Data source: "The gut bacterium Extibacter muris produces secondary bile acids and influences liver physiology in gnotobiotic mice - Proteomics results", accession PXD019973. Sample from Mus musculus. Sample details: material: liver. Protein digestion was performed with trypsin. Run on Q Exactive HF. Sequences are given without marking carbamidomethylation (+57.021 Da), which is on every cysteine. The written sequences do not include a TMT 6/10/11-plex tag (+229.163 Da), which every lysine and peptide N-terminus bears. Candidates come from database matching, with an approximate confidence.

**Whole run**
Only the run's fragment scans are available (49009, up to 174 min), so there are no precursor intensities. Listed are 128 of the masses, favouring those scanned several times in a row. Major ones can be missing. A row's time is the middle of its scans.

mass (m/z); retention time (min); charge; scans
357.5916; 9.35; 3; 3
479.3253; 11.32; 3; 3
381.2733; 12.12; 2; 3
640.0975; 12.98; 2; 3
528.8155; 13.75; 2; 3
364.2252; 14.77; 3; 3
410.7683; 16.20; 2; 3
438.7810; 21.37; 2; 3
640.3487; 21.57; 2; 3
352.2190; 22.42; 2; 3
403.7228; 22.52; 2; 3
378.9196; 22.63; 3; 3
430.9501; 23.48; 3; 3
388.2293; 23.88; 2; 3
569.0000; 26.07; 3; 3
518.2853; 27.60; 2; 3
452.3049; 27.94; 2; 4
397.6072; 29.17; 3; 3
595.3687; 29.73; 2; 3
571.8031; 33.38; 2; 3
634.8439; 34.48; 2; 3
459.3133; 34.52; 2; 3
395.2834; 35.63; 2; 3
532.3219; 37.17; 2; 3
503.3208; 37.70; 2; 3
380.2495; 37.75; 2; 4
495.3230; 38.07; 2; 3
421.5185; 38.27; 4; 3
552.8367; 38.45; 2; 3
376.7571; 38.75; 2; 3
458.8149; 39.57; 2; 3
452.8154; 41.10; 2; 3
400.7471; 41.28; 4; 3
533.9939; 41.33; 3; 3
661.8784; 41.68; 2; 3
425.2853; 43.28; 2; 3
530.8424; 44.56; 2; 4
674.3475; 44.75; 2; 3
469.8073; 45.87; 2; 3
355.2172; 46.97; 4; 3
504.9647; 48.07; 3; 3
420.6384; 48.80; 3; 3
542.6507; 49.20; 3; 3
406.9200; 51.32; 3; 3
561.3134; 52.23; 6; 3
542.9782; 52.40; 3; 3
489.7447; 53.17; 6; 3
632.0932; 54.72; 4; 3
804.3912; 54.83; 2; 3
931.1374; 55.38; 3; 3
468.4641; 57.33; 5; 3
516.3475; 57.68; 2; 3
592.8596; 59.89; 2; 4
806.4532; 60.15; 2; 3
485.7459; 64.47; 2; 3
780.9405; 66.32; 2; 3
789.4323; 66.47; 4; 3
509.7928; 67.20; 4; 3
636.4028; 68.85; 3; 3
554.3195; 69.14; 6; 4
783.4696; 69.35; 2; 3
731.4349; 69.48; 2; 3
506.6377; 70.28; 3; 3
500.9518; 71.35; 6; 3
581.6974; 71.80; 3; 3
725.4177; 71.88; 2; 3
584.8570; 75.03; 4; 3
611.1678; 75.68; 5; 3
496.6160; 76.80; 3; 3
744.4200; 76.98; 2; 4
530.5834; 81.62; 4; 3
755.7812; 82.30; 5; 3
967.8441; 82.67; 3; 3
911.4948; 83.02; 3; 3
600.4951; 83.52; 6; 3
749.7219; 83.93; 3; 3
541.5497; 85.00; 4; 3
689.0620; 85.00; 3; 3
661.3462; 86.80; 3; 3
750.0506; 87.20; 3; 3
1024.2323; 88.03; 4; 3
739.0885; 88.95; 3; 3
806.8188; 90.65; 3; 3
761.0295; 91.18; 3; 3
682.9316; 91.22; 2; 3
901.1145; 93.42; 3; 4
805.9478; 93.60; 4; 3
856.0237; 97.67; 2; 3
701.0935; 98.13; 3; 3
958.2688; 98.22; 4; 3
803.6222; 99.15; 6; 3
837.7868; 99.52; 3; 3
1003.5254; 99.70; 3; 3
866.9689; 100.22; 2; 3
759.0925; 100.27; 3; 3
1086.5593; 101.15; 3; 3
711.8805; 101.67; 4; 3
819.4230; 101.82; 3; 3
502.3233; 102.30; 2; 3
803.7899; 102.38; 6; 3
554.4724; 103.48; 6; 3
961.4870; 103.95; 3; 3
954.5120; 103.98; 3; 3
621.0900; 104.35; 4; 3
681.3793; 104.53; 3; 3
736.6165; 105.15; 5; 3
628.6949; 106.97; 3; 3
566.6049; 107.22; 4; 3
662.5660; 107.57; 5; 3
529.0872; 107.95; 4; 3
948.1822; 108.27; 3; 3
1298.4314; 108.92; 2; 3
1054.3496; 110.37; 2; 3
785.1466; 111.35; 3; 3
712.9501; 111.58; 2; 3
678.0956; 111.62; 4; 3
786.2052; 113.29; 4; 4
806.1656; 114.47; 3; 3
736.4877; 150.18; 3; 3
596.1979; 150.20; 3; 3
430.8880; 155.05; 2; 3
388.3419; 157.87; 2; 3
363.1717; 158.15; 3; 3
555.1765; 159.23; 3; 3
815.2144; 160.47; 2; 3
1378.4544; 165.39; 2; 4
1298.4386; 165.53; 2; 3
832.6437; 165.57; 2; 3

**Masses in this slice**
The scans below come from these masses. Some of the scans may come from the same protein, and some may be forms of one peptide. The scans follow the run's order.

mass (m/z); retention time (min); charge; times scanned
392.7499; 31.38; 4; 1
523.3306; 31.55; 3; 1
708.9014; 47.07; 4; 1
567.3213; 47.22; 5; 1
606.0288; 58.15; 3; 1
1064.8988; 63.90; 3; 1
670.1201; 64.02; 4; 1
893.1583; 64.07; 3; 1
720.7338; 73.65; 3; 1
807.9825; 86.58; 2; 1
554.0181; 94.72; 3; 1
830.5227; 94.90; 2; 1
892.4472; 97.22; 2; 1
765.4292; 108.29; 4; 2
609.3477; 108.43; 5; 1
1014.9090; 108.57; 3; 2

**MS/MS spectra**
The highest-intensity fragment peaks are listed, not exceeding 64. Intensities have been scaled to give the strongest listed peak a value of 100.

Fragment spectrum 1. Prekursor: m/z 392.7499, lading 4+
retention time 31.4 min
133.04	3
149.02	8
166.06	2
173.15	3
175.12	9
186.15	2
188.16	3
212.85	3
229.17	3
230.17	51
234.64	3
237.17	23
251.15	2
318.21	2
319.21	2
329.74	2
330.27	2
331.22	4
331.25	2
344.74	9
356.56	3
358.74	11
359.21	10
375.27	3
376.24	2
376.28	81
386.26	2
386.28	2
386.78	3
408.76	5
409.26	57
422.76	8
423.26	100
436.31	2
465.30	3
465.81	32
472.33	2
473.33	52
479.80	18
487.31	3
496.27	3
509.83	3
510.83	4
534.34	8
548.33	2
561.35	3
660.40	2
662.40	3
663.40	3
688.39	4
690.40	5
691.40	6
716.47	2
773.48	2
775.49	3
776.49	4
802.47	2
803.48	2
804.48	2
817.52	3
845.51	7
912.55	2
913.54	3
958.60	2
Assignment: EKELHPK
Reliability: 0.99
Protein: NADH:ubiquinone oxidoreductase core subunit V3 (Ndufv3, Q3U422)
Matched peaks:
133.04	3 <?>
149.02	8 <?>
166.06	2 <?>
173.15	3 <?>
175.12	9 <?>
186.15	2 <?>
188.16	3 <?>
212.85	3 <?>
229.17	3 <?>
230.17	51 <tag ion>
234.64	3 <?>
237.17	23 <y(2)++>
251.15	2 <internal LH>
318.21	2 <?>
319.21	2 <?>
329.74	2 <?>
330.27	2 <?>
331.22	4 <a(1)>
331.25	2 <?>
344.74	9 <?>
356.56	3 <?>
358.74	11 <b(2)++>
359.21	10 <b(1)>
375.27	3 <?>
376.24	2 <?>
376.28	81 <y(1)>
386.26	2 <?>
386.28	2 <?>
386.78	3 <?>
408.76	5 <?>
409.26	57 <?>
422.76	8 <?>
423.26	100 <b(3)++>
436.31	2 <?>
465.30	3 <?>
465.81	32 <?>
472.33	2 <?>
473.33	52 <y(2)>
479.80	18 <b(4)++>
487.31	3 <internal KE>
496.27	3 <?>
509.83	3 <?>
510.83	4 <?>
534.34	8 <?>
548.33	2 <b(5)++>
561.35	3 <?>
660.40	2 <?>
662.40	3 <?>
663.40	3 <?>
688.39	4 <?>
690.40	5 <?>
691.40	6 <?>
716.47	2 <b(2)>
773.48	2 <?>
775.49	3 <?>
776.49	4 <?>
802.47	2 <?>
803.48	2 <?>
804.48	2 <?>
817.52	3 <a(3)>
845.51	7 <b(3)>
912.55	2 <?>
913.54	3 <?>
958.60	2 <b(4)>

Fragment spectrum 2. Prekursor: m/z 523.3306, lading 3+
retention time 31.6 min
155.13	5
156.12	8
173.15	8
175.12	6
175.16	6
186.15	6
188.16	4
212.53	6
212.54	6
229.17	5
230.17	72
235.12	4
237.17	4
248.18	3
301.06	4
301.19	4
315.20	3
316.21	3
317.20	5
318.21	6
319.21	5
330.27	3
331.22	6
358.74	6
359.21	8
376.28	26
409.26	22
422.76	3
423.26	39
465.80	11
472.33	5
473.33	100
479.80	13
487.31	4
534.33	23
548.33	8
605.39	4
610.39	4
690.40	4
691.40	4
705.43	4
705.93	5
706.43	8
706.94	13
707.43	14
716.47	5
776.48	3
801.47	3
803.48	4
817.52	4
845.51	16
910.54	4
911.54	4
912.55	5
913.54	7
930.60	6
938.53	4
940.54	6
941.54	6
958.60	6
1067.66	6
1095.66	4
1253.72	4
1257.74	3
Same neutral mass as scan 1, in a different charge state and at about the same time. Recurring here: scan 1's b(3), b(3)++, b(4), b(4)++, b(5)++, y(1), y(2) and y(2)++.
Assignment: EKELHPK
Reliability: 0.99
Protein: NADH:ubiquinone oxidoreductase core subunit V3 (Ndufv3, Q3U422)
Matched peaks:
155.13	5 <?>
156.12	8 <?>
173.15	8 <?>
175.12	6 <?>
175.16	6 <?>
186.15	6 <?>
188.16	4 <?>
212.53	6 <?>
212.54	6 <?>
229.17	5 <?>
230.17	72 <tag ion>
235.12	4 <internal HP>
237.17	4 <y(2)++>
248.18	3 <?>
301.06	4 <?>
301.19	4 <?>
315.20	3 <?>
316.21	3 <?>
317.20	5 <?>
318.21	6 <?>
319.21	5 <?>
330.27	3 <?>
331.22	6 <a(1)>
358.74	6 <b(2)++>
359.21	8 <b(1)>
376.28	26 <y(1)>
409.26	22 <?>
422.76	3 <?>
423.26	39 <b(3)++>
465.80	11 <?>
472.33	5 <?>
473.33	100 <y(2)>
479.80	13 <b(4)++>
487.31	4 <internal KE>
534.33	23 <?>
548.33	8 <b(5)++>
605.39	4 <y(6)++>
610.39	4 <y(3)>
690.40	4 <?>
691.40	4 <?>
705.43	4 <?>
705.93	5 <?>
706.43	8 <?>
706.94	13 <?>
707.43	14 <?>
716.47	5 <b(2)>
776.48	3 <?>
801.47	3 <?>
803.48	4 <?>
817.52	4 <a(3)>
845.51	16 <b(3)>
910.54	4 <?>
911.54	4 <?>
912.55	5 <?>
913.54	7 <?>
930.60	6 <a(4)>
938.53	4 <?>
940.54	6 <?>
941.54	6 <?>
958.60	6 <b(4)>
1067.66	6 <a(5)>
1095.66	4 <b(5)>
1253.72	4 <?>
1257.74	3 <?>

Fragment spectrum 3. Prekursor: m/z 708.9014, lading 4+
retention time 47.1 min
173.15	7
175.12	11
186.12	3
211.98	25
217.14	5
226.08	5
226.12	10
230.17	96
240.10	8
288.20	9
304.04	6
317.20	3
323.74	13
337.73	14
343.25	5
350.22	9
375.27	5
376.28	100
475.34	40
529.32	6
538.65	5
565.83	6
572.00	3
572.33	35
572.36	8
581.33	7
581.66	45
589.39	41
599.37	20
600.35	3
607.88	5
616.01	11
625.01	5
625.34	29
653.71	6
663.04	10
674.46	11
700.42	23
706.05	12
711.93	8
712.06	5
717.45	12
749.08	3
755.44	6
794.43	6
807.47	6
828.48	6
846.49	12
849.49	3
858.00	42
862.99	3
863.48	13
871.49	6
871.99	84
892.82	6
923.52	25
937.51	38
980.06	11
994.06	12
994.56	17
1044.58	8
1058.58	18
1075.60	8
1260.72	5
Assignment: SKPVTSRPQSSEMLEQNVK
Reliability: 0.99
Protein: NADH:ubiquinone oxidoreductase core subunit V3 (Ndufv3, Q3U422)
Matched peaks:
173.15	7 <?>
175.12	11 <?>
186.12	3 <?>
211.98	25 <?>
217.14	5 <?>
226.08	5 <?>
226.12	10 <internal PQ>
230.17	96 <tag ion>
240.10	8 <?>
288.20	9 <?>
304.04	6 <?>
317.20	3 <b(1)>
323.74	13 <?>
337.73	14 <b(2)++>
343.25	5 <?>
350.22	9 <?>
375.27	5 <?>
376.28	100 <y(1)>
475.34	40 <y(2)>
529.32	6 <?>
538.65	5 <b(11)+++>
565.83	6 <?>
572.00	3 <?>
572.33	35 <?>
572.36	8 <y(3)-NH3>
581.33	7 <?>
581.66	45 <b(12)+++>
589.39	41 <y(3)>
599.37	20 <b(7)-NH3++>
600.35	3 <?>
607.88	5 <b(7)++>
616.01	11 <?>
625.01	5 <?>
625.34	29 <b(13)+++>
653.71	6 <?>
663.04	10 <b(14)+++>
674.46	11 <b(2)>
700.42	23 <y(4)-NH3>
706.05	12 <b(15)+++>
711.93	8 <b(9)-NH3++>
712.06	5 <?>
717.45	12 <y(4)>
749.08	3 <?>
755.44	6 <b(10)-NH3++>
794.43	6 <?>
807.47	6 <b(11)++>
828.48	6 <y(5)-H2O>
846.49	12 <y(5)>
849.49	3 <?>
858.00	42 <?>
862.99	3 <b(12)-H2O++>
863.48	13 <b(12)-NH3++>
871.49	6 <?>
871.99	84 <b(12)++>
892.82	6 <?>
923.52	25 <?>
937.51	38 <b(13)++>
980.06	11 <?>
994.06	12 <b(14)++>
994.56	17 <b(14)++ 13C>
1044.58	8 <?>
1058.58	18 <b(15)++>
1075.60	8 <?>
1260.72	5 <?>

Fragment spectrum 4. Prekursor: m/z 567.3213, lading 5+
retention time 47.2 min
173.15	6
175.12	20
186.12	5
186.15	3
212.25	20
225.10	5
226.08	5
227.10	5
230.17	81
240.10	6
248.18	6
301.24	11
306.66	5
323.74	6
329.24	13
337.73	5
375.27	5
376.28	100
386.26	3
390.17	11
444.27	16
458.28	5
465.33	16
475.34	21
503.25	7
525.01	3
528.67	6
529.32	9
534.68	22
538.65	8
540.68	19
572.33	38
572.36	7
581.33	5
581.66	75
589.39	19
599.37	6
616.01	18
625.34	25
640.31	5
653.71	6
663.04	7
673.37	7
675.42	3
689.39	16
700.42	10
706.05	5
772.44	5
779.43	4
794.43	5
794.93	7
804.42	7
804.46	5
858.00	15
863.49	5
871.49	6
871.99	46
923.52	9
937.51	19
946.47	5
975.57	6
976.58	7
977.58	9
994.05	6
The same neutral mass as scan 3, at another charge and at about the same time. Recurring here: scan 3's b(13)++, b(13)+++, b(14)++, b(14)+++, b(15)+++, y(1), y(2) and y(3).
Assignment: SKPVTSRPQSSEMLEQNVK
Reliability: 0.99
Protein: NADH:ubiquinone oxidoreductase core subunit V3 (Ndufv3, Q3U422)
Matched peaks:
173.15	6 <?>
175.12	20 <?>
186.12	5 <?>
186.15	3 <?>
212.25	20 <?>
225.10	5 <?>
226.08	5 <?>
227.10	5 <?>
230.17	81 <tag ion>
240.10	6 <?>
248.18	6 <?>
301.24	11 <?>
306.66	5 <?>
323.74	6 <?>
329.24	13 <?>
337.73	5 <b(2)++>
375.27	5 <?>
376.28	100 <y(1)>
386.26	3 <b(3)++>
390.17	11 <?>
444.27	16 <?>
458.28	5 <?>
465.33	16 <?>
475.34	21 <y(2)>
503.25	7 <?>
525.01	3 <?>
528.67	6 <?>
529.32	9 <?>
534.68	22 <?>
538.65	8 <b(11)+++>
540.68	19 <?>
572.33	38 <?>
572.36	7 <y(3)-NH3>
581.33	5 <?>
581.66	75 <b(12)+++>
589.39	19 <y(3)>
599.37	6 <b(7)-NH3++>
616.01	18 <?>
625.34	25 <b(13)+++>
640.31	5 <?>
653.71	6 <?>
663.04	7 <b(14)+++>
673.37	7 <?>
675.42	3 <?>
689.39	16 <?>
700.42	10 <y(4)-NH3>
706.05	5 <b(15)+++>
772.44	5 <?>
779.43	4 <?>
794.43	5 <?>
794.93	7 <?>
804.42	7 <?>
804.46	5 <?>
858.00	15 <?>
863.49	5 <b(12)-NH3++>
871.49	6 <?>
871.99	46 <b(12)++>
923.52	9 <?>
937.51	19 <b(13)++>
946.47	5 <?>
975.57	6 <?>
976.58	7 <?>
977.58	9 <?>
994.05	6 <b(14)++>

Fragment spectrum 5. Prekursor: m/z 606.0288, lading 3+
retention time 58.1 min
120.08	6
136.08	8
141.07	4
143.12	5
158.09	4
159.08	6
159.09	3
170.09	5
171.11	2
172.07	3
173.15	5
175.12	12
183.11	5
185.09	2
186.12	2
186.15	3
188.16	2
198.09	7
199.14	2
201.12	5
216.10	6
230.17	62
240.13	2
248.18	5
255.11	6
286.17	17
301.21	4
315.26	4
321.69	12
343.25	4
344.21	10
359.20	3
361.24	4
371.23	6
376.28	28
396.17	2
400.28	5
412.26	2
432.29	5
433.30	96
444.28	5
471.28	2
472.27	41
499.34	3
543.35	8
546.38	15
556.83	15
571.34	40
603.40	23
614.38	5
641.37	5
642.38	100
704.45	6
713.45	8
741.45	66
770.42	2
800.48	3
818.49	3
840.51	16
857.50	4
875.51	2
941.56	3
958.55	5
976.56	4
Assignment: NQVAVVTGGGTGIGK
Reliability: 0.99
Protein: Peroxisomal trans-2-enoyl-CoA reductase (Pecr, Q99MZ7)
Matched peaks:
120.08	6 <?>
136.08	8 <?>
141.07	4 <internal TG-H2O>
143.12	5 <internal VA-CO>
158.09	4 <?>
159.08	6 <internal TG>
159.09	3 <?>
170.09	5 <?>
171.11	2 <internal VA>
172.07	3 <internal GGG>
173.15	5 <?>
175.12	12 <?>
183.11	5 <internal VT-H2O>
185.09	2 <?>
186.12	2 <?>
186.15	3 <?>
188.16	2 <?>
198.09	7 <internal TGG-H2O>
199.14	2 <internal VV>
201.12	5 <internal VT>
216.10	6 <internal TGG>
230.17	62 <tag ion>
240.13	2 <?>
248.18	5 <?>
255.11	6 <?>
286.17	17 <?>
301.21	4 <?>
315.26	4 <?>
321.69	12 <?>
343.25	4 <?>
344.21	10 <b(1)>
359.20	3 <?>
361.24	4 <?>
371.23	6 <internal AVVT>
376.28	28 <y(1)>
396.17	2 <?>
400.28	5 <?>
412.26	2 <?>
432.29	5 <?>
433.30	96 <y(2)>
444.28	5 <a(2)>
471.28	2 <?>
472.27	41 <b(2)>
499.34	3 <?>
543.35	8 <a(3)>
546.38	15 <y(3)>
556.83	15 <?>
571.34	40 <b(3)>
603.40	23 <y(4)>
614.38	5 <a(4)>
641.37	5 <?>
642.38	100 <b(4)>
704.45	6 <y(5)>
713.45	8 <a(5)>
741.45	66 <b(5)>
770.42	2 <?>
800.48	3 <y(7)-H2O>
818.49	3 <y(7)>
840.51	16 <b(6)>
857.50	4 <y(8)-H2O>
875.51	2 <y(8)>
941.56	3 <b(7)>
958.55	5 <y(9)-H2O>
976.56	4 <y(9)>

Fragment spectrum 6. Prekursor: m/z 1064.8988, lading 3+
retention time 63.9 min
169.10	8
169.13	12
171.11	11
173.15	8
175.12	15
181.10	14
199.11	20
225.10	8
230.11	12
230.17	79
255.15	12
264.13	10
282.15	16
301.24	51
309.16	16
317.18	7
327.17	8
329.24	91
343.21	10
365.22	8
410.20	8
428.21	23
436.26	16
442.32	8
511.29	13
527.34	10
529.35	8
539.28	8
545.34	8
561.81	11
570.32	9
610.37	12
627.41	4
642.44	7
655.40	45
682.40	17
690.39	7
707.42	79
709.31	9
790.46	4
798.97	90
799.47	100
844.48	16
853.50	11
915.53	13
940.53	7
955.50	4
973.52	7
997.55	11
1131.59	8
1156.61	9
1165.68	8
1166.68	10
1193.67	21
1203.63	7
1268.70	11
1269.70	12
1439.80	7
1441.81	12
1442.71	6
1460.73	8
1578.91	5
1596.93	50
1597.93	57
Assignment: VPTQPTSGPVPTTQIQEASAEHPPAVAPR
Reliability: 0.99
Protein: NADH:ubiquinone oxidoreductase core subunit V3 (Ndufv3, Q3U422)
Matched peaks:
169.10	8 <?>
169.13	12 <?>
171.11	11 <?>
173.15	8 <?>
175.12	15 <y(1)>
181.10	14 <?>
199.11	20 <?>
225.10	8 <?>
230.11	12 <internal ASA>
230.17	79 <tag ion>
255.15	12 <y(2)-NH3>
264.13	10 <?>
282.15	16 <?>
301.24	51 <a(1)>
309.16	16 <internal PTQ-H2O>
317.18	7 <?>
327.17	8 <internal PTQ>
329.24	91 <b(1)>
343.21	10 <y(3)>
365.22	8 <internal PPAV>
410.20	8 <?>
428.21	23 <internal TQPT>
436.26	16 <internal PPAVA>
442.32	8 <?>
511.29	13 <?>
527.34	10 <b(3)>
529.35	8 <?>
539.28	8 <internal PTSGPV>
545.34	8 <?>
561.81	11 <?>
570.32	9 <?>
610.37	12 <y(6)>
627.41	4 <a(4)>
642.44	7 <?>
655.40	45 <b(4)>
682.40	17 <?>
690.39	7 <y(7)-NH3>
707.42	79 <y(7)>
709.31	9 <?>
790.46	4 <?>
798.97	90 <?>
799.47	100 <?>
844.48	16 <y(8)>
853.50	11 <b(6)>
915.53	13 <?>
940.53	7 <b(7)>
955.50	4 <y(28)+++>
973.52	7 <y(9)>
997.55	11 <b(8)>
1131.59	8 <y(11)>
1156.61	9 <?>
1165.68	8 <a(10)>
1166.68	10 <a(10) 13C>
1193.67	21 <b(10)>
1203.63	7 <?>
1268.70	11 <?>
1269.70	12 <?>
1439.80	7 <?>
1441.81	12 <?>
1442.71	6 <y(14)-NH3>
1460.73	8 <?>
1578.91	5 <?>
1596.93	50 <?>
1597.93	57 <?>

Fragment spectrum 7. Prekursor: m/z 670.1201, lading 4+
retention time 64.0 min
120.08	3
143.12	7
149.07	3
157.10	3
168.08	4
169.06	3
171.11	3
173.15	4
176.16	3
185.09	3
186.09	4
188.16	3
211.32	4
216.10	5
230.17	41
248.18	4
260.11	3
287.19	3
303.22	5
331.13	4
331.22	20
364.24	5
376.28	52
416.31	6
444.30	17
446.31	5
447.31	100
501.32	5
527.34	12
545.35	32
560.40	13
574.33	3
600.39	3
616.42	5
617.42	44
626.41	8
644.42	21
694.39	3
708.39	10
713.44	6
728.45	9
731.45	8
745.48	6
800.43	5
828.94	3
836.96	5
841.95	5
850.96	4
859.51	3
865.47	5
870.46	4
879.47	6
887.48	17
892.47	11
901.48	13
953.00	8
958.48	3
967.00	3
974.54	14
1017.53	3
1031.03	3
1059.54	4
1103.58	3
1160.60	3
Assignment: TITVSQDEGVRPSTTMQGLAK
Reliability: 0.99
Protein: 3-ketoacyl-CoA thiolase B, peroxisomal (Acaa1b, Q8VCH0) (or a close relative)
Matched peaks:
120.08	3 <?>
143.12	7 <internal GL-CO>
149.07	3 <?>
157.10	3 <internal GV>
168.08	4 <?>
169.06	3 <?>
171.11	3 <internal GL>
173.15	4 <?>
176.16	3 <?>
185.09	3 <internal PS>
186.09	4 <internal QG>
188.16	3 <?>
211.32	4 <?>
216.10	5 <internal SQ>
230.17	41 <tag ion>
248.18	4 <?>
260.11	3 <internal MQ>
287.19	3 <?>
303.22	5 <a(1)>
331.13	4 <internal SQD>
331.22	20 <b(1)>
364.24	5 <?>
376.28	52 <y(1)>
416.31	6 <a(2)>
444.30	17 <b(2)>
446.31	5 <?>
447.31	100 <y(2)>
501.32	5 <?>
527.34	12 <b(3)-H2O>
545.35	32 <b(3)>
560.40	13 <y(3)>
574.33	3 <?>
600.39	3 <y(4)-NH3>
616.42	5 <a(4)>
617.42	44 <y(4)>
626.41	8 <b(4)-H2O>
644.42	21 <b(4)>
694.39	3 <?>
708.39	10 <b(11)++>
713.44	6 <b(5)-H2O>
728.45	9 <y(5)-NH3>
731.45	8 <b(5)>
745.48	6 <y(5)>
800.43	5 <b(13)++>
828.94	3 <?>
836.96	5 <?>
841.95	5 <b(14)-H2O++>
850.96	4 <b(14)++>
859.51	3 <b(6)>
865.47	5 <?>
870.46	4 <?>
879.47	6 <?>
887.48	17 <?>
892.47	11 <b(15)-H2O++>
901.48	13 <b(15)++>
953.00	8 <?>
958.48	3 <b(16)-NH3++>
967.00	3 <b(16)++>
974.54	14 <b(7)>
1017.53	3 <y(17)++>
1031.03	3 <b(17)++>
1059.54	4 <b(18)++>
1103.58	3 <b(8)>
1160.60	3 <b(9)>

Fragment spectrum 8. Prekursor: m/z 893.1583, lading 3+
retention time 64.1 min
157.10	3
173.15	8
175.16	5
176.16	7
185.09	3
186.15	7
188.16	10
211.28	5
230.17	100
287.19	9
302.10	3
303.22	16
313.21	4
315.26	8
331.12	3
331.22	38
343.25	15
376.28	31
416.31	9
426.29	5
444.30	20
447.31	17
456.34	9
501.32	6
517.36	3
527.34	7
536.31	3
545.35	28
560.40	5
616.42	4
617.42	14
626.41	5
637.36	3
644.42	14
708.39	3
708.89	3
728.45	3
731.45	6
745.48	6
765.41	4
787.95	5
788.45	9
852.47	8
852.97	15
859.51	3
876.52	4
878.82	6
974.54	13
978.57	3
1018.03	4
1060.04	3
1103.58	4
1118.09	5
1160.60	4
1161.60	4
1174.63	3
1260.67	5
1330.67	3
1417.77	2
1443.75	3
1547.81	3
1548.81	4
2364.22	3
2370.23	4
The same neutral mass as scan 7, at another charge and at about the same time. Shared peaks include that scan's b(8), b(9), b(11)++, y(1), y(2), y(3), y(4) and y(5).
Assignment: TITVSQDEGVRPSTTMQGLAK
Reliability: 0.99
Protein: 3-ketoacyl-CoA thiolase B, peroxisomal (Acaa1b, Q8VCH0) (or a close relative)
Matched peaks:
157.10	3 <internal GV>
173.15	8 <?>
175.16	5 <?>
176.16	7 <?>
185.09	3 <internal PS>
186.15	7 <?>
188.16	10 <?>
211.28	5 <?>
230.17	100 <tag ion>
287.19	9 <?>
302.10	3 <internal DEG>
303.22	16 <a(1)>
313.21	4 <?>
315.26	8 <?>
331.12	3 <internal SQD>
331.22	38 <b(1)>
343.25	15 <?>
376.28	31 <y(1)>
416.31	9 <a(2)>
426.29	5 <b(2)-H2O>
444.30	20 <b(2)>
447.31	17 <y(2)>
456.34	9 <?>
501.32	6 <?>
517.36	3 <a(3)>
527.34	7 <b(3)-H2O>
536.31	3 <?>
545.35	28 <b(3)>
560.40	5 <y(3)>
616.42	4 <a(4)>
617.42	14 <y(4)>
626.41	5 <b(4)-H2O>
637.36	3 <?>
644.42	14 <b(4)>
708.39	3 <b(11)++>
708.89	3 <b(11)++ 13C>
728.45	3 <y(5)-NH3>
731.45	6 <b(5)>
745.48	6 <y(5)>
765.41	4 <?>
787.95	5 <y(13)++>
788.45	9 <y(13)++ 13C>
852.47	8 <y(14)++>
852.97	15 <y(14)++ 13C>
859.51	3 <b(6)>
876.52	4 <y(6)>
878.82	6 <?>
974.54	13 <b(7)>
978.57	3 <?>
1018.03	4 <?>
1060.04	3 <?>
1103.58	4 <b(8)>
1118.09	5 <?>
1160.60	4 <b(9)>
1161.60	4 <b(9) 13C>
1174.63	3 <?>
1260.67	5 <?>
1330.67	3 <?>
1417.77	2 <?>
1443.75	3 <?>
1547.81	3 <?>
1548.81	4 <?>
2364.22	3 <?>
2370.23	4 <?>

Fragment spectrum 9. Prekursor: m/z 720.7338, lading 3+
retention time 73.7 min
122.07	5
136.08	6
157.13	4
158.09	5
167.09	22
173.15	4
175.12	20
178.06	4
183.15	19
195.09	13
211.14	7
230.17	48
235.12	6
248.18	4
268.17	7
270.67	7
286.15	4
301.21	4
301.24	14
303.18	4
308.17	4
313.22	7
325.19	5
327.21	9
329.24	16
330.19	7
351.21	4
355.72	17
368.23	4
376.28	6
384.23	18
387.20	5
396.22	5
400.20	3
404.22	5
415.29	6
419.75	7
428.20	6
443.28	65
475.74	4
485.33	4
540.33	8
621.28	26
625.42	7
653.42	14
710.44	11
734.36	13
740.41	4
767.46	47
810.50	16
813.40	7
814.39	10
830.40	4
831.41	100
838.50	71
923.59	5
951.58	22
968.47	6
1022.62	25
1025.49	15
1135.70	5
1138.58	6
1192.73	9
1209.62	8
Assignment: VNPLGGAIALGHPLGCTGAR
Reliability: 0.99
Protein: 3-ketoacyl-CoA thiolase B, peroxisomal (Acaa1b, Q8VCH0) (or a close relative)
Matched peaks:
122.07	5 <?>
136.08	6 <?>
157.13	4 <?>
158.09	5 <y(1)-NH3>
167.09	22 <internal GH-CO>
173.15	4 <?>
175.12	20 <y(1)>
178.06	4 <?>
183.15	19 <internal PL-CO>
195.09	13 <internal GH>
211.14	7 <internal PL>
230.17	48 <tag ion>
235.12	6 <internal HP>
248.18	4 <?>
268.17	7 <internal PLG>
270.67	7 <?>
286.15	4 <y(3)-NH3>
301.21	4 <?>
301.24	14 <a(1)>
303.18	4 <y(3)>
308.17	4 <internal LGH>
313.22	7 <?>
325.19	5 <internal NPL>
327.21	9 <?>
329.24	16 <b(1)>
330.19	7 <?>
351.21	4 <?>
355.72	17 <?>
368.23	4 <?>
376.28	6 <?>
384.23	18 <?>
387.20	5 <y(4)-NH3>
396.22	5 <internal PLGGA>
400.20	3 <?>
404.22	5 <y(4)>
415.29	6 <a(2)>
419.75	7 <?>
428.20	6 <internal PLGC>
443.28	65 <b(2)>
475.74	4 <y(9)-H2O++>
485.33	4 <?>
540.33	8 <b(3)>
621.28	26 <y(6)>
625.42	7 <a(4)>
653.42	14 <b(4)>
710.44	11 <b(5)>
734.36	13 <y(7)>
740.41	4 <?>
767.46	47 <b(6)>
810.50	16 <a(7)>
813.40	7 <y(8)-H2O>
814.39	10 <y(8)-NH3>
830.40	4 <?>
831.41	100 <y(8)>
838.50	71 <b(7)>
923.59	5 <a(8)>
951.58	22 <b(8)>
968.47	6 <y(9)>
1022.62	25 <b(9)>
1025.49	15 <y(10)>
1135.70	5 <b(10)>
1138.58	6 <y(11)>
1192.73	9 <b(11)>
1209.62	8 <y(12)>

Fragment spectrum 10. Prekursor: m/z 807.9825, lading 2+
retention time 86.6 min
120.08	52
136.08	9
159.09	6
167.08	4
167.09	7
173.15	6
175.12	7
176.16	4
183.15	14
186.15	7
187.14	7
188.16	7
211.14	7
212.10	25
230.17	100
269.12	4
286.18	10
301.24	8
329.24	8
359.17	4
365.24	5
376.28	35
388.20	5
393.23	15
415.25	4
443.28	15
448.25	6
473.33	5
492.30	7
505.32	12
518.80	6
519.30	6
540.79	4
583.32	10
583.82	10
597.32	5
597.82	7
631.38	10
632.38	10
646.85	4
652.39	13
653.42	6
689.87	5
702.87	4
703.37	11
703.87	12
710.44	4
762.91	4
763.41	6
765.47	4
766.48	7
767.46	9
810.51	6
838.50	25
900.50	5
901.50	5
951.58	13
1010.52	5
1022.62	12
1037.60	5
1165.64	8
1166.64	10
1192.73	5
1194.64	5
Relative to scan 9, the neutral mass is about 545.23 Da lighter. Shared peaks include that scan's b(2), b(4), b(5), b(6), b(7), b(8), b(9) and b(11).
Assignment: VNPLGGAIALGHPLG
Reliability: 0.99
Protein: 3-ketoacyl-CoA thiolase B, peroxisomal (Acaa1b, Q8VCH0) (or a close relative)
Matched peaks:
120.08	52 <?>
136.08	9 <?>
159.09	6 <?>
167.08	4 <?>
167.09	7 <?>
173.15	6 <?>
175.12	7 <?>
176.16	4 <?>
183.15	14 <?>
186.15	7 <?>
187.14	7 <?>
188.16	7 <?>
211.14	7 <?>
212.10	25 <?>
230.17	100 <tag ion>
269.12	4 <?>
286.18	10 <y(3)>
301.24	8 <a(1)>
329.24	8 <b(1)>
359.17	4 <?>
365.24	5 <?>
376.28	35 <?>
388.20	5 <?>
393.23	15 <?>
415.25	4 <?>
443.28	15 <b(2)>
448.25	6 <?>
473.33	5 <?>
492.30	7 <?>
505.32	12 <?>
518.80	6 <?>
519.30	6 <?>
540.79	4 <?>
583.32	10 <?>
583.82	10 <?>
597.32	5 <?>
597.82	7 <?>
631.38	10 <?>
632.38	10 <?>
646.85	4 <?>
652.39	13 <?>
653.42	6 <b(4)>
689.87	5 <?>
702.87	4 <?>
703.37	11 <?>
703.87	12 <?>
710.44	4 <b(5)>
762.91	4 <?>
763.41	6 <?>
765.47	4 <?>
766.48	7 <?>
767.46	9 <b(6)>
810.51	6 <a(7)>
838.50	25 <b(7)>
900.50	5 <?>
901.50	5 <?>
951.58	13 <b(8)>
1010.52	5 <?>
1022.62	12 <b(9)>
1037.60	5 <?>
1165.64	8 <?>
1166.64	10 <?>
1192.73	5 <b(11)>
1194.64	5 <?>

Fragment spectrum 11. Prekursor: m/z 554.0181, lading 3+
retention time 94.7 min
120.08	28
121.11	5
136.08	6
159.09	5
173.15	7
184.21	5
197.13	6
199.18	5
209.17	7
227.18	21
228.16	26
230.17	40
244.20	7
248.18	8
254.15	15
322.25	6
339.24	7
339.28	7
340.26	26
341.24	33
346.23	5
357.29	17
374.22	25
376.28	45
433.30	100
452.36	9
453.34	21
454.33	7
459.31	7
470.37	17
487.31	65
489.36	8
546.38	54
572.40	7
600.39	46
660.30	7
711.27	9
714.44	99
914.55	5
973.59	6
Assignment: GSIINISSIIGK
Reliability: 0.99
Protein: (3R)-3-hydroxyacyl-CoA dehydrogenase (Hsd17b8, P50171)
Matched peaks:
120.08	28 <?>
121.11	5 <?>
136.08	6 <?>
159.09	5 <?>
173.15	7 <?>
184.21	5 <?>
197.13	6 <?>
199.18	5 <internal II-CO>
209.17	7 <?>
227.18	21 <internal II>
228.16	26 <?>
230.17	40 <tag ion>
244.20	7 <?>
248.18	8 <?>
254.15	15 <?>
322.25	6 <?>
339.24	7 <?>
339.28	7 <?>
340.26	26 <?>
341.24	33 <?>
346.23	5 <a(2)>
357.29	17 <?>
374.22	25 <b(2)>
376.28	45 <y(1)>
433.30	100 <y(2)>
452.36	9 <?>
453.34	21 <?>
454.33	7 <?>
459.31	7 <a(3)>
470.37	17 <?>
487.31	65 <b(3)>
489.36	8 <?>
546.38	54 <y(3)>
572.40	7 <a(4)>
600.39	46 <b(4)>
660.30	7 <?>
711.27	9 <?>
714.44	99 <b(5)>
914.55	5 <b(7)>
973.59	6 <?>

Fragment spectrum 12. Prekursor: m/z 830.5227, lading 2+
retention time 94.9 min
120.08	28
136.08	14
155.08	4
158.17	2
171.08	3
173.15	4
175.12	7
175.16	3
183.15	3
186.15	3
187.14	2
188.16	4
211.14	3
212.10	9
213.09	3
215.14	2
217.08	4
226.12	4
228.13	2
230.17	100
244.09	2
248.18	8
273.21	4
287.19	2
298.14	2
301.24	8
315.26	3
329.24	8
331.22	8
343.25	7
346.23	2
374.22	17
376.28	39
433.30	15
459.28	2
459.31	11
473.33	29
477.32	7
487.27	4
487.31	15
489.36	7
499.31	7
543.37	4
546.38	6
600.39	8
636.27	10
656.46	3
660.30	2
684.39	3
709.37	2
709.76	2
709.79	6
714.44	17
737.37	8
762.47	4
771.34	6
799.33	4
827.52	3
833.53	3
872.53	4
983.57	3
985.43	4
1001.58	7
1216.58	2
Same neutral mass as scan 11, in a different charge state and at about the same time. Shared peaks include that scan's b(2), b(3), b(4), b(5), y(1), y(2) and y(3).
Assignment: GSIINISSIIGK
Reliability: 0.99
Protein: (3R)-3-hydroxyacyl-CoA dehydrogenase (Hsd17b8, P50171)
Matched peaks:
120.08	28 <?>
136.08	14 <?>
155.08	4 <?>
158.17	2 <?>
171.08	3 <?>
173.15	4 <?>
175.12	7 <?>
175.16	3 <?>
183.15	3 <?>
186.15	3 <?>
187.14	2 <?>
188.16	4 <?>
211.14	3 <?>
212.10	9 <?>
213.09	3 <?>
215.14	2 <?>
217.08	4 <?>
226.12	4 <?>
228.13	2 <?>
230.17	100 <tag ion>
244.09	2 <?>
248.18	8 <?>
273.21	4 <?>
287.19	2 <b(1)>
298.14	2 <?>
301.24	8 <?>
315.26	3 <?>
329.24	8 <?>
331.22	8 <?>
343.25	7 <?>
346.23	2 <a(2)>
374.22	17 <b(2)>
376.28	39 <y(1)>
433.30	15 <y(2)>
459.28	2 <?>
459.31	11 <a(3)>
473.33	29 <?>
477.32	7 <?>
487.27	4 <?>
487.31	15 <b(3)>
489.36	7 <?>
499.31	7 <?>
543.37	4 <?>
546.38	6 <y(3)>
600.39	8 <b(4)>
636.27	10 <?>
656.46	3 <?>
660.30	2 <?>
684.39	3 <?>
709.37	2 <?>
709.76	2 <?>
709.79	6 <?>
714.44	17 <b(5)>
737.37	8 <?>
762.47	4 <?>
771.34	6 <?>
799.33	4 <?>
827.52	3 <b(6)>
833.53	3 <y(6)>
872.53	4 <?>
983.57	3 <b(8)-H2O>
985.43	4 <?>
1001.58	7 <b(8)>
1216.58	2 <?>

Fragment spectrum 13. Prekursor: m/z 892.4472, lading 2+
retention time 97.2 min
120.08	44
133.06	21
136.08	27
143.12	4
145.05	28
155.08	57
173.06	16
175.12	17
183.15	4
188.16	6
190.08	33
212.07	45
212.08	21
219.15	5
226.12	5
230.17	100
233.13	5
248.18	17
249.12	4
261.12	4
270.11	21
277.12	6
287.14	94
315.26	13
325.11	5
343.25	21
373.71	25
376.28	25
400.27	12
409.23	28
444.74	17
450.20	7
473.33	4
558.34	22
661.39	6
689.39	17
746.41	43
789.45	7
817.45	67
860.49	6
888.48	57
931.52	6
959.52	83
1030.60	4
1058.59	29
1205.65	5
Assignment: IGTGMGAAAVFEYPGN
Reliability: 0.99
Protein: 3-ketoacyl-CoA thiolase B, peroxisomal (Acaa1b, Q8VCH0) (or a close relative)
Matched peaks:
120.08	44 <immonium F>
133.06	21 <y(1)>
136.08	27 <immonium Y>
143.12	4 <?>
145.05	28 <?>
155.08	57 <internal PG>
173.06	16 <y(2)-NH3>
175.12	17 <?>
183.15	4 <?>
188.16	6 <?>
190.08	33 <y(2)>
212.07	45 <?>
212.08	21 <?>
219.15	5 <?>
226.12	5 <?>
230.17	100 <tag ion>
233.13	5 <internal YP-CO>
248.18	17 <?>
249.12	4 <internal FE-CO>
261.12	4 <internal YP>
270.11	21 <y(3)-NH3>
277.12	6 <internal FE>
287.14	94 <y(3)>
315.26	13 <a(1)>
325.11	5 <?>
343.25	21 <b(1)>
373.71	25 <?>
376.28	25 <?>
400.27	12 <b(2)>
409.23	28 <?>
444.74	17 <?>
450.20	7 <y(4)>
473.33	4 <a(3)>
558.34	22 <b(4)>
661.39	6 <a(5)>
689.39	17 <b(5)>
746.41	43 <b(6)>
789.45	7 <a(7)>
817.45	67 <b(7)>
860.49	6 <a(8)>
888.48	57 <b(8)>
931.52	6 <a(9)>
959.52	83 <b(9)>
1030.60	4 <a(10)>
1058.59	29 <b(10)>
1205.65	5 <b(11)>

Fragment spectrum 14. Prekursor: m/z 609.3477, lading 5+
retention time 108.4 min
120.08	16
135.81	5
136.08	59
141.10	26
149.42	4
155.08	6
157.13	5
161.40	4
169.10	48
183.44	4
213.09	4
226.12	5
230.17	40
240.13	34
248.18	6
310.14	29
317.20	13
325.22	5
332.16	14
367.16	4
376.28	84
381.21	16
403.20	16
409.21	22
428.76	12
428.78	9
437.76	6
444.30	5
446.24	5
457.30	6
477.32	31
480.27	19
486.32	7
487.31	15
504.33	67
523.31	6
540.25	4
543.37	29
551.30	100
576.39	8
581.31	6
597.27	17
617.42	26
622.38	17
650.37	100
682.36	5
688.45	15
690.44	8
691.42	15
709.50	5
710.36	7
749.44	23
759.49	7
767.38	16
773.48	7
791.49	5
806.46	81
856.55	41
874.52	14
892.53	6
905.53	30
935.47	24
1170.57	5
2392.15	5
Assignment: SYAVVGVPPDVMGIGPAYAIPAALQK
Reliability: 0.99
Protein: 3-ketoacyl-CoA thiolase B, peroxisomal (Acaa1b, Q8VCH0) (or a close relative)
Matched peaks:
120.08	16 <?>
135.81	5 <?>
136.08	59 <immonium Y>
141.10	26 <internal PA-CO>
149.42	4 <?>
155.08	6 <internal GP>
157.13	5 <?>
161.40	4 <?>
169.10	48 <internal PA>
183.44	4 <?>
213.09	4 <internal PD>
226.12	5 <internal GPA>
230.17	40 <tag ion>
240.13	34 <internal PAA>
248.18	6 <?>
310.14	29 <internal PPD>
317.20	13 <b(1)>
325.22	5 <?>
332.16	14 <internal PAY>
367.16	4 <?>
376.28	84 <y(1)>
381.21	16 <?>
403.20	16 <internal PAYA>
409.21	22 <internal VPPD>
428.76	12 <?>
428.78	9 <y(6)++>
437.76	6 <?>
444.30	5 <?>
446.24	5 <?>
457.30	6 <?>
477.32	31 <?>
480.27	19 <b(2)>
486.32	7 <y(2)-H2O>
487.31	15 <y(2)-NH3>
504.33	67 <y(2)>
523.31	6 <a(3)>
540.25	4 <internal PPDVM>
543.37	29 <?>
551.30	100 <b(3)>
576.39	8 <?>
581.31	6 <?>
597.27	17 <internal PPDVMG>
617.42	26 <y(3)>
622.38	17 <a(4)>
650.37	100 <b(4)>
682.36	5 <?>
688.45	15 <y(4)>
690.44	8 <?>
691.42	15 <?>
709.50	5 <?>
710.36	7 <?>
749.44	23 <b(5)>
759.49	7 <y(5)>
767.38	16 <?>
773.48	7 <?>
791.49	5 <?>
806.46	81 <b(6)>
856.55	41 <y(6)>
874.52	14 <?>
892.53	6 <?>
905.53	30 <b(7)>
935.47	24 <?>
1170.57	5 <?>
2392.15	5 <?>

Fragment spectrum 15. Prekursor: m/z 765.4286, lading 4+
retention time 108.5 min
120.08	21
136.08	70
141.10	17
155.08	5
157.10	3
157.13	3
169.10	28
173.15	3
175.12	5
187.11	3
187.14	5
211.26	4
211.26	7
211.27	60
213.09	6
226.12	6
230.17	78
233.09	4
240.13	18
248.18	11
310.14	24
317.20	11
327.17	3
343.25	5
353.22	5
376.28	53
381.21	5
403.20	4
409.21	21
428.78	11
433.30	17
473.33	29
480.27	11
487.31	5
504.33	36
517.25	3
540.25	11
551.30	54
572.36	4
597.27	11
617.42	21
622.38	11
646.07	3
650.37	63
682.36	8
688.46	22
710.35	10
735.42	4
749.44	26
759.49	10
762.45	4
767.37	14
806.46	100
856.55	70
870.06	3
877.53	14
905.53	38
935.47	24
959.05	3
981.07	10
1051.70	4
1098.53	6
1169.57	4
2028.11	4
Relative to scan 14, this peptide measures about 15.98 Da heavier. Shared peaks include scan 14's b(7), y(1), y(2), y(3), y(4), y(5), y(6) and y(6)++.
Assignment: SYAVVGVPPDVM[+15.9949]GIGPAYAIPAALQK
Reliability: 0.98
Protein: 3-ketoacyl-CoA thiolase B, peroxisomal (Acaa1b, Q8VCH0) (or a close relative)
Matched peaks:
120.08	21 <?>
136.08	70 <immonium Y>
141.10	17 <internal PA-CO>
155.08	5 <internal GP>
157.10	3 <internal VG>
157.13	3 <?>
169.10	28 <internal PA>
173.15	3 <?>
175.12	5 <?>
187.11	3 <?>
187.14	5 <?>
211.26	4 <?>
211.26	7 <?>
211.27	60 <?>
213.09	6 <internal PD>
226.12	6 <internal GPA>
230.17	78 <tag ion>
233.09	4 <?>
240.13	18 <internal PAA>
248.18	11 <?>
310.14	24 <internal PPD>
317.20	11 <b(1)>
327.17	3 <?>
343.25	5 <?>
353.22	5 <internal VGVP>
376.28	53 <y(1)>
381.21	5 <?>
403.20	4 <internal PAYA>
409.21	21 <internal VPPD>
428.78	11 <y(6)++>
433.30	17 <?>
473.33	29 <?>
480.27	11 <b(2)>
487.31	5 <y(2)-NH3>
504.33	36 <y(2)>
517.25	3 <?>
540.25	11 <?>
551.30	54 <b(3)>
572.36	4 <?>
597.27	11 <?>
617.42	21 <y(3)>
622.38	11 <a(4)>
646.07	3 <?>
650.37	63 <b(4)>
682.36	8 <?>
688.46	22 <y(4)>
710.35	10 <?>
735.42	4 <?>
749.44	26 <b(5)>
759.49	10 <y(5)>
762.45	4 <?>
767.37	14 <?>
806.46	100 <b(6)>
856.55	70 <y(6)>
870.06	3 <?>
877.53	14 <a(7)>
905.53	38 <b(7)>
935.47	24 <?>
959.05	3 <?>
981.07	10 <?>
1051.70	4 <?>
1098.53	6 <?>
1169.57	4 <?>
2028.11	4 <?>

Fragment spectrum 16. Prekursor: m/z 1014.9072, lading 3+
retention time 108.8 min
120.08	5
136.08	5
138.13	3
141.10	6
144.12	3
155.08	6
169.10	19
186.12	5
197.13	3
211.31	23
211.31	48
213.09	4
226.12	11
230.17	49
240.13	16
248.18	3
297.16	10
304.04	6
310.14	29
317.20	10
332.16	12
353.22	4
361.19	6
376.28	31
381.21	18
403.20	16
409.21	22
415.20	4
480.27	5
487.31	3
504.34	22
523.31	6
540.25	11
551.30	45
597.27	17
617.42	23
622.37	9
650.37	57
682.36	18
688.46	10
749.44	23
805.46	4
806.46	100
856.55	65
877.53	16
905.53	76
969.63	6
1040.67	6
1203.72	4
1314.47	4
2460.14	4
The same neutral mass as scan 14, in a different charge state and at about the same time. The peaks in common include scan 14's b(5), b(6), b(7), y(1), y(2), y(3), y(4) and y(6).
Assignment: SYAVVGVPPDVMGIGPAYAIPAALQK
Reliability: 0.99
Protein: 3-ketoacyl-CoA thiolase B, peroxisomal (Acaa1b, Q8VCH0) (or a close relative)
Matched peaks:
120.08	5 <?>
136.08	5 <immonium Y>
138.13	3 <?>
141.10	6 <internal PA-CO>
144.12	3 <?>
155.08	6 <internal GP>
169.10	19 <internal PA>
186.12	5 <?>
197.13	3 <internal VP>
211.31	23 <?>
211.31	48 <?>
213.09	4 <internal PD>
226.12	11 <internal GPA>
230.17	49 <tag ion>
240.13	16 <internal PAA>
248.18	3 <?>
297.16	10 <?>
304.04	6 <?>
310.14	29 <internal PPD>
317.20	10 <b(1)>
332.16	12 <internal PAY>
353.22	4 <internal VGVP>
361.19	6 <?>
376.28	31 <y(1)>
381.21	18 <?>
403.20	16 <internal PAYA>
409.21	22 <internal VPPD>
415.20	4 <?>
480.27	5 <b(2)>
487.31	3 <y(2)-NH3>
504.34	22 <y(2)>
523.31	6 <a(3)>
540.25	11 <internal PPDVM>
551.30	45 <b(3)>
597.27	17 <internal PPDVMG>
617.42	23 <y(3)>
622.37	9 <a(4)>
650.37	57 <b(4)>
682.36	18 <?>
688.46	10 <y(4)>
749.44	23 <b(5)>
805.46	4 <?>
806.46	100 <b(6)>
856.55	65 <y(6)>
877.53	16 <a(7)>
905.53	76 <b(7)>
969.63	6 <y(7)>
1040.67	6 <y(8)>
1203.72	4 <y(9)>
1314.47	4 <?>
2460.14	4 <?>

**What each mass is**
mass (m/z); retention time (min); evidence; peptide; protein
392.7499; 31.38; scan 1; EKELHPK; Ndufv3
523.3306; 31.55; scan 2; EKELHPK; Ndufv3
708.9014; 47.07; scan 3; SKPVTSRPQSSEMLEQNVK; Ndufv3
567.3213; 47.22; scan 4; SKPVTSRPQSSEMLEQNVK; Ndufv3
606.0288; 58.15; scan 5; NQVAVVTGGGTGIGK; Pecr
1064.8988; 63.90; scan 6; VPTQPTSGPVPTTQIQEASAEHPPAVAPR; Ndufv3
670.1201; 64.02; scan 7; TITVSQDEGVRPSTTMQGLAK; Acaa1b (or a close relative)
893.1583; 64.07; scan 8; TITVSQDEGVRPSTTMQGLAK; Acaa1b (or a close relative)
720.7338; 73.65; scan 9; VNPLGGAIALGHPLGCTGAR; Acaa1b (or a close relative)
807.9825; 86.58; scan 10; VNPLGGAIALGHPLG; Acaa1b (or a close relative)
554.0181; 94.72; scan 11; GSIINISSIIGK; Hsd17b8
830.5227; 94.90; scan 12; GSIINISSIIGK; Hsd17b8
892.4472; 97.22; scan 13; IGTGMGAAAVFEYPGN; Acaa1b (or a close relative)
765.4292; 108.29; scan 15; SYAVVGVPPDVM[+15.9949]GIGPAYAIPAALQK; Acaa1b (or a close relative)
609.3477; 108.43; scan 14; SYAVVGVPPDVMGIGPAYAIPAALQK; Acaa1b (or a close relative)
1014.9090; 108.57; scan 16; SYAVVGVPPDVMGIGPAYAIPAALQK; Acaa1b (or a close relative)

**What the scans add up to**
- Scans 1, 2, 3, 4 and 6: 3 peptides of NADH:ubiquinone oxidoreductase core subunit V3 (Ndufv3, Q3U422). These scans cover residues 45-51, 244-262 and 297-325 of its 468 residues.
- Scans 7, 8, 9, 10, 13, 14, 15 and 16: 5 peptides of 3-ketoacyl-CoA thiolase B, peroxisomal (Acaa1b, Q8VCH0). These scans cover residues 239-259, 306-331, 366-385 and 409-424 of its 424 residues. Each could also come from a close relative.